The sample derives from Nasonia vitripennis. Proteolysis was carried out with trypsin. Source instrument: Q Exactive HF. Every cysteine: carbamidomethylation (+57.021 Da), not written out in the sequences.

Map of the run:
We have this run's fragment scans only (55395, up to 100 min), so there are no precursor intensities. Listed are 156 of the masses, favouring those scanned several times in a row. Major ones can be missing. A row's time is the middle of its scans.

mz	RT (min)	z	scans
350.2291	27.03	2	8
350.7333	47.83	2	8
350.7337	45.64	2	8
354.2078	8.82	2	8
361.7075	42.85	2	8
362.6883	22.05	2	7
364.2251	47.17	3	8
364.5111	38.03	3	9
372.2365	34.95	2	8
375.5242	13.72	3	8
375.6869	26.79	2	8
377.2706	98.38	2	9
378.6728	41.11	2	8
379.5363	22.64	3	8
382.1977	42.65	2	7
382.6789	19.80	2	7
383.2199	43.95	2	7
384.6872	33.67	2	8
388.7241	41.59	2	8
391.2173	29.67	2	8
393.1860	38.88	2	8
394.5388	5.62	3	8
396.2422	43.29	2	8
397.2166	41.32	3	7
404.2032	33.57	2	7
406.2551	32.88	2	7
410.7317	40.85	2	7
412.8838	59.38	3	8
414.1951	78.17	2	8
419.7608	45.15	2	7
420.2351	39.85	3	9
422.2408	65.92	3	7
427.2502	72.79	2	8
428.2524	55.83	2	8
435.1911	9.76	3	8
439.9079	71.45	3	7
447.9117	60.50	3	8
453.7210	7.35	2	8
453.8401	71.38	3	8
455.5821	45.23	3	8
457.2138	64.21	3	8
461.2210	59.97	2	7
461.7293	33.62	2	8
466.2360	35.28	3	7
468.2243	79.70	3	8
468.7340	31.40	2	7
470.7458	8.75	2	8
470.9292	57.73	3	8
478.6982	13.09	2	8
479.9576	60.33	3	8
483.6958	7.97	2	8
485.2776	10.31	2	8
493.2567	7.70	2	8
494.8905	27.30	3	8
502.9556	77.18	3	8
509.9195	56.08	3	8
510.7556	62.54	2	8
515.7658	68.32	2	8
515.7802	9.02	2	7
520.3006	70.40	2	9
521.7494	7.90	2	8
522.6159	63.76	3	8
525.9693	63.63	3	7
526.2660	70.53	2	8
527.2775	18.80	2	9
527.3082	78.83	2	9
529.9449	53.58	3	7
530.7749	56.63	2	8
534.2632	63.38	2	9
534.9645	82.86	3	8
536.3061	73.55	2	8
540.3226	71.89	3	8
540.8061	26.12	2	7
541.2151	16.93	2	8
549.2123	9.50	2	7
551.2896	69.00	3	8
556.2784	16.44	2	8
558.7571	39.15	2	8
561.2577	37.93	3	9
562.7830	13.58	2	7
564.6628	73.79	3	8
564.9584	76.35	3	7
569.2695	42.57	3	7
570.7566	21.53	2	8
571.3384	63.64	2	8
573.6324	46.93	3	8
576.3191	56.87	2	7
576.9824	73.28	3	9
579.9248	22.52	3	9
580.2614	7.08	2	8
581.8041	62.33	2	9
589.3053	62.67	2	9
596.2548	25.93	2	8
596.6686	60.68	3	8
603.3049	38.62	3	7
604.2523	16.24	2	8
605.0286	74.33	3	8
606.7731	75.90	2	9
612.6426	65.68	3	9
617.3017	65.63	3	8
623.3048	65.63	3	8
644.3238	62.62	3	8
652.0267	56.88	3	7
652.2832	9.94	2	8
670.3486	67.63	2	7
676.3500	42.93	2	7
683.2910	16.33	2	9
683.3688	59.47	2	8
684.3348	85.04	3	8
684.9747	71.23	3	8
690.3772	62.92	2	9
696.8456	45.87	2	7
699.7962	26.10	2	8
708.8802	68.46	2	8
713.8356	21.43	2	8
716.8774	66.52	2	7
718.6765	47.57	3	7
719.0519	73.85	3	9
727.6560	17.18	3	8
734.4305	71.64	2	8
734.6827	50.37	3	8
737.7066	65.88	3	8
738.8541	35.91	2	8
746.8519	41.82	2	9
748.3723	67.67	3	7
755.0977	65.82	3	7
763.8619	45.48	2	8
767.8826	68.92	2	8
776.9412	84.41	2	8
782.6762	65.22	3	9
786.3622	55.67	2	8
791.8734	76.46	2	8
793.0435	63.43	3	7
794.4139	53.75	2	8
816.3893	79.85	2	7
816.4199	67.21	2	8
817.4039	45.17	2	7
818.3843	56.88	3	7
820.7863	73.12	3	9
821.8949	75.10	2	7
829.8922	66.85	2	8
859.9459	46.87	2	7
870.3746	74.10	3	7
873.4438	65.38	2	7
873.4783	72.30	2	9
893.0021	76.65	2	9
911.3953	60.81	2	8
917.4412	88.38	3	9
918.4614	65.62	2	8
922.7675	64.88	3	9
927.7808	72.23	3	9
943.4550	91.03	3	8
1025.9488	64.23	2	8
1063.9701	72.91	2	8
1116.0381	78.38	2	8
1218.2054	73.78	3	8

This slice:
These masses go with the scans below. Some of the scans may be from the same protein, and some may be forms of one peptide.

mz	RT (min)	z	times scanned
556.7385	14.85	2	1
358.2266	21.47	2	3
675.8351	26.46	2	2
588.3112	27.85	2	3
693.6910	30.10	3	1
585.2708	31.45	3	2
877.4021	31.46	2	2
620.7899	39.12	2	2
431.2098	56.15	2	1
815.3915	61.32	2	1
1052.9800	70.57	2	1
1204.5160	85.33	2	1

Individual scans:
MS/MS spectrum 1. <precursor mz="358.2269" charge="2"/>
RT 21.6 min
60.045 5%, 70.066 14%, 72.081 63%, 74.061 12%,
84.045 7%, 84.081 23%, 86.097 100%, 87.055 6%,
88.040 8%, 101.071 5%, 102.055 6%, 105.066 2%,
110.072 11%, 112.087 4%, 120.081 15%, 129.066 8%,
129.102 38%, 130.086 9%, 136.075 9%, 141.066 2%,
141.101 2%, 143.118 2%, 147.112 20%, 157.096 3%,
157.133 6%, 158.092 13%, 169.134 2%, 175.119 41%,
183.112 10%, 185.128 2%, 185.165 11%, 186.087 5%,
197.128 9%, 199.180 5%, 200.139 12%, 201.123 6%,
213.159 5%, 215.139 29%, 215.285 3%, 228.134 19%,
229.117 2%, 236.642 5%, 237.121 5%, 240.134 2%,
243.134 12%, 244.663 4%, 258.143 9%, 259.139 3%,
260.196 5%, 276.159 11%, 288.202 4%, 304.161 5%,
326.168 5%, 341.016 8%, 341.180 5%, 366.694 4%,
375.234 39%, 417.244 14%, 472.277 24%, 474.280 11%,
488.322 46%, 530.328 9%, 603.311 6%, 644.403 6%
Proposed peptide: AGVIVTR
Assignment confidence: fairly high, 90%
Source protein: Succinate--CoA ligase [ADP/GDP-forming] subunit alpha, mitochondrial (A0A7M7IVN7)
Annotation:
86.10 → immonium L/I
72.08 → immonium V
488.32 → y4
175.12 → y1
375.23 → y3
129.10 → int GV-CO
228.13 → b3
158.09 → y1-NH3
74.06 → immonium T
200.14 → a3
185.17 → int VI-CO
183.11 → int VT-H2O
129.07 → b2
201.12 → int VT
644.40 → y6
101.07 → a2
213.16 → int VI
244.66 → y4(2+)
112.09 → immonium R-NH3
157.10 → int GV
259.14 → y2-NH3

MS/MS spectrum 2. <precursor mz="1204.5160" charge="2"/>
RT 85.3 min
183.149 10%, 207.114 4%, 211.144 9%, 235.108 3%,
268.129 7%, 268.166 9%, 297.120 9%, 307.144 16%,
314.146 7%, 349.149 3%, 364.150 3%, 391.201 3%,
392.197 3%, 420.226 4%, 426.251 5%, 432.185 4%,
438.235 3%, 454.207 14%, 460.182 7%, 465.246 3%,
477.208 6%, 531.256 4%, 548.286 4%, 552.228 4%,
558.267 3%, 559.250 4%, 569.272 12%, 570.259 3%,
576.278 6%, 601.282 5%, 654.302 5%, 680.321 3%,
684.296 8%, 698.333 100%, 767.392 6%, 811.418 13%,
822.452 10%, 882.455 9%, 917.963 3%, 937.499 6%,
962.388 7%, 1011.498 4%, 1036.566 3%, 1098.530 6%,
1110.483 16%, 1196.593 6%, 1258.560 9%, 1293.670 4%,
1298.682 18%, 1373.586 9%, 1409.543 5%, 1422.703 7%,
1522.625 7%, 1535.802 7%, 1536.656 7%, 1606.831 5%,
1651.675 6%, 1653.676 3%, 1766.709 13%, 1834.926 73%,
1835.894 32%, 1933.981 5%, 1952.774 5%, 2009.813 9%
Proposed peptide: STPLGWDDYDCSEALPFFCK
Assignment confidence: high, 99%
Source protein: C-type lectin domain-containing protein (100680543, A0A7M7GEL1)
Annotation:
698.33 → y5
307.14 → y2
1110.48 → y18(2+)
454.21 → y3
811.42 → y6
1766.71 → y14
569.27 → int PLGWD
183.15 → int PL-CO
1373.59 → y11
2009.81 → y16
1258.56 → y10
882.46 → y7
211.14 → int PL
268.17 → int PLG
684.30 → int PLGWDD
1536.66 → y12
268.13 → b3-H2O
1651.68 → y13
1098.53 → y9
601.28 → y4
1952.77 → y15
552.23 → int PFFC
1011.50 → y8
438.24 → b5-H2O
392.20 → int PFF

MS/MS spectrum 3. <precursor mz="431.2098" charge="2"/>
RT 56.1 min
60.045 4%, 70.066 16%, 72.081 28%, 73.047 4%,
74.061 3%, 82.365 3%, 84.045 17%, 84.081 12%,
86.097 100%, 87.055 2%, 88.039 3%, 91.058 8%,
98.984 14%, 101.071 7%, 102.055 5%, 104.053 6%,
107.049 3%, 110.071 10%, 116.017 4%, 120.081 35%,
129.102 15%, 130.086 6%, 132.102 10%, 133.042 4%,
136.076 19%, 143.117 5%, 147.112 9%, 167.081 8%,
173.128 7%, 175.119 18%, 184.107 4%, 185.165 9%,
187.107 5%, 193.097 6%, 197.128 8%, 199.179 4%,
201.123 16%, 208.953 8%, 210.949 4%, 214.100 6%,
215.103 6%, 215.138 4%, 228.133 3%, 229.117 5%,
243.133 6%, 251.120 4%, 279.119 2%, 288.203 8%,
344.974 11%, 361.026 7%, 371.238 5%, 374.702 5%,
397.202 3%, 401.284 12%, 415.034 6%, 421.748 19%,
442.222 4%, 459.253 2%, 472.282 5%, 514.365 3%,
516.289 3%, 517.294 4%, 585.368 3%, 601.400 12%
Proposed peptide: VDLNCQL
Assignment confidence: very low, 30%
Source protein: C-type lectin domain-containing protein (100680543, A0A7M7GEL1), if the peptide is right
Annotation:
86.10 → immonium L/I
72.08 → immonium V
84.05 → immonium Q-NH3
132.10 → y1
101.07 → immonium Q
243.13 → y2-NH3
215.10 → b2
187.11 → a2
133.04 → immonium C(cam)
442.22 → b4
88.04 → immonium D
87.06 → immonium N

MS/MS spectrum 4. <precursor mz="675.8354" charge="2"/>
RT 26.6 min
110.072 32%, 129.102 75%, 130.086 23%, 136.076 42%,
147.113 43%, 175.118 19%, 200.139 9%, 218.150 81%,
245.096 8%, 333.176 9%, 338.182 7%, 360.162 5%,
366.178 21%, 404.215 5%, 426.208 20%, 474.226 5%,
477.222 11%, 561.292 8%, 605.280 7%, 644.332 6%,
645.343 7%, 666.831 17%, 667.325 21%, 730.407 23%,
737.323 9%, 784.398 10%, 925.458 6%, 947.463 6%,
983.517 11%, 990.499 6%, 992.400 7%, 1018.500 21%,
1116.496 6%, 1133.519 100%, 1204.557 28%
Proposed peptide: RPGDIASSYADAK
Assignment confidence: high, 99%
Source protein: UDP-glucose 4-epimerase (100113855, A0A7M7QAU0)
Annotation:
1133.52 → b11
218.15 → y2
129.10 → y1-H2O
147.11 → y1
136.08 → immonium Y
1204.56 → b12
130.09 → y1-NH3
667.33 → prec-NH3(2+)
1018.50 → b10
426.21 → b4
666.83 → prec-H2O(2+)
784.40 → b8
200.14 → y2-H2O
333.18 → y3
1116.50 → b11-NH3
947.46 → b9
990.50 → a10
925.46 → y9
474.23 → b9(2+)
404.22 → y4

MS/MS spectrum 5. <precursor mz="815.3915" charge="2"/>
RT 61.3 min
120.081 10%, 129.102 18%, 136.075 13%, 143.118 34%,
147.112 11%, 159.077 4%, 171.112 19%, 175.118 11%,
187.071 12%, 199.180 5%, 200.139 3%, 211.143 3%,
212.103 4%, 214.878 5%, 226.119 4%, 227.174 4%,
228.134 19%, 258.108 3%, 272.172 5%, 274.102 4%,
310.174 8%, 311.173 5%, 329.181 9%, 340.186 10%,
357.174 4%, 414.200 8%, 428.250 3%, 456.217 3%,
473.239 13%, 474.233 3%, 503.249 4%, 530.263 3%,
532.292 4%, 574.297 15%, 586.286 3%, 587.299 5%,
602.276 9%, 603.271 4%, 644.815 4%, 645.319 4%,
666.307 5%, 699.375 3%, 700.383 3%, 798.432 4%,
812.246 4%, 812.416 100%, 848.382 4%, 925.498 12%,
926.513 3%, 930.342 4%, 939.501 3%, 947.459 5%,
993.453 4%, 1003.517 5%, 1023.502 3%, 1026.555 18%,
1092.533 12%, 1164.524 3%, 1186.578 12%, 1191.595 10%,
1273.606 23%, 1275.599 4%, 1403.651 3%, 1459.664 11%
Proposed peptide: AVGESCTIPLEYYK
Assignment confidence: high, 99%
Source protein: UDP-glucose 4-epimerase (100113855, A0A7M7QAU0)
Annotation:
812.42 → y6
143.12 → a2
1273.61 → y10
228.13 → b3
171.11 → b2
1026.56 → y8
129.10 → y1-H2O
473.24 → y3
136.08 → immonium Y
925.50 → y7
1186.58 → y9
187.07 → int GE
147.11 → y1
1459.66 → y12
340.19 → int PLE
329.18 → a4
602.28 → y4
310.17 → y2
666.31 → int PLEYY
274.10 → int GES
503.25 → int PLEY
357.17 → b4
159.08 → int GE-CO
211.14 → int IP
456.22 → y3-NH3
200.14 → a3

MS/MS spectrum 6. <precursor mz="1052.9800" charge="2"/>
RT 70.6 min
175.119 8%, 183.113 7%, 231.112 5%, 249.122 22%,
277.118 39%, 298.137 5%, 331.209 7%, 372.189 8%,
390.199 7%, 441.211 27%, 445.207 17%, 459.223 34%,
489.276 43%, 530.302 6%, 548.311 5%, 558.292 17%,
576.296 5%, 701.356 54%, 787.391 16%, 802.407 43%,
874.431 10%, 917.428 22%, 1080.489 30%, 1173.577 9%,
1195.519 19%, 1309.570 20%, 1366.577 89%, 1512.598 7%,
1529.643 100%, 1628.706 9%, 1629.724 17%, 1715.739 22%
Proposed peptide: EFLSVYGNDYDTPDGTGVR
Assignment confidence: high, 99%
Source protein: UDP-glucose 4-epimerase (100113855, A0A7M7QAU0)
Annotation:
1529.64 → y14
1366.58 → y13
701.36 → y7
489.28 → y5
802.41 → y8
277.12 → b2
459.22 → y9(2+)
1080.49 → y10
917.43 → y9
1715.74 → y16
249.12 → a2
1309.57 → y12
1195.52 → y11
558.29 → b5-H2O
1628.71 → y15
372.19 → b3-H2O
175.12 → y1
390.20 → b3
1512.60 → y14-NH3
331.21 → y3
576.30 → b5

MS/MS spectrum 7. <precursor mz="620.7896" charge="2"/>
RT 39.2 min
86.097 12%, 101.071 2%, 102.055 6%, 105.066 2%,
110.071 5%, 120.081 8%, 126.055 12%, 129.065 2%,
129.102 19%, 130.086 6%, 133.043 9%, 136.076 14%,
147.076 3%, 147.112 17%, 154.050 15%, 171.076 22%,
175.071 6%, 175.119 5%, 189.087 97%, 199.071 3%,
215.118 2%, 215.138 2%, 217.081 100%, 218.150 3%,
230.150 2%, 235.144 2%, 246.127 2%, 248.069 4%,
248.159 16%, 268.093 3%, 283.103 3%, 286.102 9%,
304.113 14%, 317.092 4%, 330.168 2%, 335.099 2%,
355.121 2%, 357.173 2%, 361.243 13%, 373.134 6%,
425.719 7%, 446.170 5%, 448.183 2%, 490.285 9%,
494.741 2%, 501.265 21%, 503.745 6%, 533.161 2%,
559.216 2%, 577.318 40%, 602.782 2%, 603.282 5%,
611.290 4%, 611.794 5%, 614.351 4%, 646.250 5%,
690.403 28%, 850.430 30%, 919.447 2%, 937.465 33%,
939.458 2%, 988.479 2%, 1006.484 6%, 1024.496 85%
Proposed peptide: SESSCLSELTK
Assignment confidence: high, 99%
Source protein: C-type lectin domain-containing protein (100680543, A0A7M7GEL1)
Annotation:
217.08 → b2
189.09 → a2
1024.50 → y9
577.32 → y5
937.47 → y8
850.43 → y7
690.40 → y6
129.10 → y1-H2O
147.11 → y1
248.16 → y2
304.11 → b3
361.24 → y3
86.10 → immonium L/I
490.29 → y4
133.04 → immonium C(cam)
286.10 → b3-H2O
425.72 → y7(2+)
503.75 → y9-H2O(2+)
1006.48 → y9-H2O
175.07 → int SS
130.09 → y1-NH3
102.06 → immonium E
373.13 → b4-H2O
646.25 → b6-H2O
248.07 → int SC
317.09 → int SSC-H2O
147.08 → int SS-CO
199.07 → b2-H2O
448.18 → int SSCL
919.45 → y8-H2O
230.15 → y2-H2O
335.10 → int SSC
215.14 → int LT
533.16 → b5-H2O

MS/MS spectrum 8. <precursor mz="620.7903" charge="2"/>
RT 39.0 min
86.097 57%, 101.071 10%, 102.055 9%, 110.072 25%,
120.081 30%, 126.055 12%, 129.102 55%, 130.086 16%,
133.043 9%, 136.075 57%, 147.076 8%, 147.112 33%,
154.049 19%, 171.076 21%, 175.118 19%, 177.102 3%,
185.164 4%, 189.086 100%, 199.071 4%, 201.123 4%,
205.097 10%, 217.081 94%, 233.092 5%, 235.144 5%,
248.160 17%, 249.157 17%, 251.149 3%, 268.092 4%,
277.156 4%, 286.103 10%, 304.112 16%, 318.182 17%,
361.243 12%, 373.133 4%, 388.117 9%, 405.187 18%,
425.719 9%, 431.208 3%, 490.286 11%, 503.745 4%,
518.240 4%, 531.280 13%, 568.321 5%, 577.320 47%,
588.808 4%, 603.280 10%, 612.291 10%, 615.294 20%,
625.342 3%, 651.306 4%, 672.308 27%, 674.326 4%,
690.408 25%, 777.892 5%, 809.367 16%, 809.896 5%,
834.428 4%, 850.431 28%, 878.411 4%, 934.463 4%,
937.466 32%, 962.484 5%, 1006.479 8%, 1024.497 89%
Same precursor as scan 7 and at about the same time. Shared peaks include scan 7's y3, y4, y5, y6, y7, y7(2+), y8 and y9.
Proposed peptide: SESSCLSELTK
Assignment confidence: high, 99%
Source protein: C-type lectin domain-containing protein (100680543, A0A7M7GEL1)
Annotation:
189.09 → a2
217.08 → b2
1024.50 → y9
86.10 → immonium L/I
129.10 → y1-H2O
577.32 → y5
147.11 → y1
937.47 → y8
850.43 → y7
690.41 → y6
248.16 → y2
304.11 → b3
130.09 → y1-NH3
361.24 → y3
490.29 → y4
286.10 → b3-H2O
133.04 → immonium C(cam)
425.72 → y7(2+)
102.06 → immonium E
1006.48 → y9-H2O
199.07 → b2-H2O
201.12 → int LS
503.75 → y9-H2O(2+)
373.13 → b4-H2O
Another precursor seems to contribute: GFLLHGPPGCGK/2 at m/z 620.32, with b2 205.10, b3 318.18, y5 518.24, b5 568.32, y6 615.29, b6 625.34, y7 672.31, y8 809.37

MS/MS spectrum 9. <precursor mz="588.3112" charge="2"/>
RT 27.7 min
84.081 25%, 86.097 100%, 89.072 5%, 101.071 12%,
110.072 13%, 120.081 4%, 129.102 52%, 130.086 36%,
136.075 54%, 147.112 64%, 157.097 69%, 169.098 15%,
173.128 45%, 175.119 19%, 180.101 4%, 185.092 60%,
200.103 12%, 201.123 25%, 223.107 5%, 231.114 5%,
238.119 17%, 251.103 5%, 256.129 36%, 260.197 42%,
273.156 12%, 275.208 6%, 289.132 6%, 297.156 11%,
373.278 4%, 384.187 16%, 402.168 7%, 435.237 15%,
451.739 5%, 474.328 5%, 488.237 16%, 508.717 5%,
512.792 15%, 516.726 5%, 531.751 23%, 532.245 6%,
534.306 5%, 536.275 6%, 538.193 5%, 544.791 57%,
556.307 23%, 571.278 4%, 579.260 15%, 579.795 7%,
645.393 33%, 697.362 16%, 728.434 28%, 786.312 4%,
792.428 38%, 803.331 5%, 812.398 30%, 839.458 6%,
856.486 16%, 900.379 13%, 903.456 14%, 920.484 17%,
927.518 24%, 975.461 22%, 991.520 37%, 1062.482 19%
Proposed peptide: SPAQM(ox)GNTLLK
Assignment confidence: high, 99%
Source protein: Succinate--CoA ligase [ADP/GDP-forming] subunit alpha, mitochondrial (A0A7M7IVN7)
Annotation:
86.10 → immonium L/I
157.10 → a2
147.11 → y1
185.09 → b2
544.79 → y10(2+)
129.10 → y1-H2O
260.20 → y2
792.43 → y7
991.52 → y9
256.13 → b3
130.09 → y1-NH3
645.39 → y6
728.43 → y7-CH4SO
84.08 → immonium K-NH3
927.52 → y9-CH4SO
556.31 → prec-CH4SO(2+)
920.48 → y8
238.12 → b3-H2O
384.19 → b4
856.49 → y8-CH4SO
512.79 → y10-CH4SO(2+)
169.10 → int PA
903.46 → y8-NH3
101.07 → immonium Q
200.10 → int AQ
297.16 → int PAQ
579.80 → prec-NH3(2+)
536.28 → y10-NH3(2+)
451.74 → y8-H2O(2+)
474.33 → y4
803.33 → b8
373.28 → y3
786.31 → b8-NH3

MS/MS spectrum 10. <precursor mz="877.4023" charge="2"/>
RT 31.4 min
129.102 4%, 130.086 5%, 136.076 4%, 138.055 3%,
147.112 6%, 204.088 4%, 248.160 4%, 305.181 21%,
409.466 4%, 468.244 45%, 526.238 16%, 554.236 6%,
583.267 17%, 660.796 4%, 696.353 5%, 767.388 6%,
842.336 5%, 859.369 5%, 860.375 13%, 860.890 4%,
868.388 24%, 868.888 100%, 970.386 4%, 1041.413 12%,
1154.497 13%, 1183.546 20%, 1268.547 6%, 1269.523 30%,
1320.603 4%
Proposed peptide: QGTFHCQQALDYGTK
Assignment confidence: high, 99%
Source protein: Succinate--CoA ligase [ADP/GDP-forming] subunit alpha, mitochondrial (A0A7M7IVN7)
Annotation:
868.89 → prec-NH3(2+)
468.24 → y4
1269.52 → b11-NH3
868.39 → prec-H2O(2+)
305.18 → y3
1183.55 → y10
583.27 → y5
1154.50 → b10-NH3
1041.41 → b9-NH3
767.39 → y7
554.24 → b5-NH3
1268.55 → b11-H2O
147.11 → y1
130.09 → y1-NH3
842.34 → b7-NH3
696.35 → y6
1320.60 → y11
129.10 → y1-H2O
970.39 → b8-NH3
660.80 → y11(2+)
248.16 → y2
136.08 → immonium Y

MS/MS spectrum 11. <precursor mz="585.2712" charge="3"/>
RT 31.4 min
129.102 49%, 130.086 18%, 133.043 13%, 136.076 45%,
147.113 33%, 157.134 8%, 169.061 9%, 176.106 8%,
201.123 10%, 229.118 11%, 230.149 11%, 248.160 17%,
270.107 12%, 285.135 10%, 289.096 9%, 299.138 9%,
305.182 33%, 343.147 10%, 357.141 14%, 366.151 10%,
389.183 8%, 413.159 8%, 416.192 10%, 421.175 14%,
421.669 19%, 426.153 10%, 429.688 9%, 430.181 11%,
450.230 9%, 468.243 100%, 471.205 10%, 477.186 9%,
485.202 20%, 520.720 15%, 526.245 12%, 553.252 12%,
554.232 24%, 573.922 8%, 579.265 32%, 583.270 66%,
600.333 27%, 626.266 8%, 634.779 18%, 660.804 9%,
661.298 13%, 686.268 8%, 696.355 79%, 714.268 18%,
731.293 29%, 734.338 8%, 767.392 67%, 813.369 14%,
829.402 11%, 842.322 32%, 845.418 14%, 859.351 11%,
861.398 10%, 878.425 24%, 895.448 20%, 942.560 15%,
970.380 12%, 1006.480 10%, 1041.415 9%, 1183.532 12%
The same neutral mass as scan 10, at another charge and at about the same time. Recurring here: scan 10's y2, y3, y4, y5, y6, y7, y10 and y11(2+).
Proposed peptide: QGTFHCQQALDYGTK
Assignment confidence: high, 99%
Source protein: Succinate--CoA ligase [ADP/GDP-forming] subunit alpha, mitochondrial (A0A7M7IVN7)
Annotation:
468.24 → y4
696.36 → y6
767.39 → y7
583.27 → y5
129.10 → y1-H2O
136.08 → immonium Y
147.11 → y1
305.18 → y3
842.32 → b7-NH3
579.27 → prec-H2O(3+)
731.29 → b6
878.43 → y8-NH3
554.23 → b5-NH3
485.20 → b8-H2O(2+)
895.45 → y8
421.67 → b7-NH3(2+)
714.27 → b6-NH3
130.09 → y1-NH3
634.78 → b11-H2O(2+)
248.16 → y2
520.72 → b9-H2O(2+)
357.14 → b6-H2O(2+)
421.18 → b7-H2O(2+)
813.37 → y14(2+)
133.04 → immonium C(cam)
1183.53 → y10
270.11 → b3-NH3
970.38 → b8-NH3
553.25 → b5-H2O
430.18 → b7(2+)
859.35 → b7
229.12 → int LD
230.15 → y2-H2O
416.19 → b4-H2O
426.15 → int HCQ
366.15 → b6(2+)
285.14 → int FH
1006.48 → y9-NH3
201.12 → int LD-CO
660.80 → y11(2+)
289.10 → int CQ
1041.42 → b9-NH3
169.06 → b2-NH3
450.23 → y4-H2O
734.34 → y12(2+)

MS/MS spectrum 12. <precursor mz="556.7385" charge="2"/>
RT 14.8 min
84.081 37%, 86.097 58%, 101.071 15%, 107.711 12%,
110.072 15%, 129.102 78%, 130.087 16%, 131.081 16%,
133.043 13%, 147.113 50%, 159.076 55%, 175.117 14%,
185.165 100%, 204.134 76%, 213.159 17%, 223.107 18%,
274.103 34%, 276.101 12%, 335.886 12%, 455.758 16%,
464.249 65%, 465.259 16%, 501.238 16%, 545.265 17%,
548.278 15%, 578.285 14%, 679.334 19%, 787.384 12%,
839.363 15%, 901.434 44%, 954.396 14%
Proposed peptide: TGDCTNPYGK
Assignment confidence: high, 99%
Source protein: UDP-glucose 4-epimerase (100113855, A0A7M7QAU0)
Annotation:
129.10 → y1-H2O
204.13 → y2
464.25 → y4
159.08 → b2
147.11 → y1
84.08 → immonium K-NH3
274.10 → b3
679.33 → y6
131.08 → a2
130.09 → y1-NH3
839.36 → y7
954.40 → y8
578.29 → y5
133.04 → immonium C(cam)

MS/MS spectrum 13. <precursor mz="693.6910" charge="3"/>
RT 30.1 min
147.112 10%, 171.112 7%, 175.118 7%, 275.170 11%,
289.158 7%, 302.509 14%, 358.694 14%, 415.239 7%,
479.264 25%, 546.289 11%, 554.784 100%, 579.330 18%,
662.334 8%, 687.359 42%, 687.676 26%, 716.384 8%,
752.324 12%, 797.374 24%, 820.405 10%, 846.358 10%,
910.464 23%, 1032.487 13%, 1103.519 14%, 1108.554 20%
Proposed peptide: no confident match

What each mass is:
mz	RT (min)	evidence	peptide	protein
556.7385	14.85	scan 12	TGDCTNPYGK	UDP-glucose 4-epimerase (A0A7M7QAU0)
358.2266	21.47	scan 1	AGVIVTR	Succinate--CoA ligase [ADP/GDP-forming] subunit alpha, mitochondrial (A0A7M7IVN7)
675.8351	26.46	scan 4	RPGDIASSYADAK	UDP-glucose 4-epimerase (A0A7M7QAU0)
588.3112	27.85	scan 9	SPAQM(ox)GNTLLK	Succinate--CoA ligase [ADP/GDP-forming] subunit alpha, mitochondrial (A0A7M7IVN7)
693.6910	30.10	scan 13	unknown	-
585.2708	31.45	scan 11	QGTFHCQQALDYGTK	Succinate--CoA ligase [ADP/GDP-forming] subunit alpha, mitochondrial (A0A7M7IVN7)
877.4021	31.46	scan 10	QGTFHCQQALDYGTK	Succinate--CoA ligase [ADP/GDP-forming] subunit alpha, mitochondrial (A0A7M7IVN7)
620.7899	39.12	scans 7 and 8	SESSCLSELTK	C-type lectin domain-containing protein (A0A7M7GEL1)
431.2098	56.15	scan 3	VDLNCQL (only a guess)	C-type lectin domain-containing protein (A0A7M7GEL1), if the peptide is right
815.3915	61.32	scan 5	AVGESCTIPLEYYK	UDP-glucose 4-epimerase (A0A7M7QAU0)
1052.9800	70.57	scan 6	EFLSVYGNDYDTPDGTGVR	UDP-glucose 4-epimerase (A0A7M7QAU0)
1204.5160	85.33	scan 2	STPLGWDDYDCSEALPFFCK	C-type lectin domain-containing protein (A0A7M7GEL1)

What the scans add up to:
- Scans 1, 9, 10 and 11: 3 peptides of Succinate--CoA ligase [ADP/GDP-forming] subunit alpha, mitochondrial (A0A7M7IVN7). These scans cover residues 52-66 and 306-323 of its 331 residues.
- Scans 2, 7 and 8: 2 peptides of C-type lectin domain-containing protein (100680543, A0A7M7GEL1). These scans cover residues 25-35 and 144-163 of its 170 residues. Scan 3 may belong here too.
- Scans 4, 5, 6 and 12: 4 peptides of UDP-glucose 4-epimerase (100113855, A0A7M7QAU0). These scans cover residues 97-110, 154-163, 225-243 and 306-318 of its 352 residues.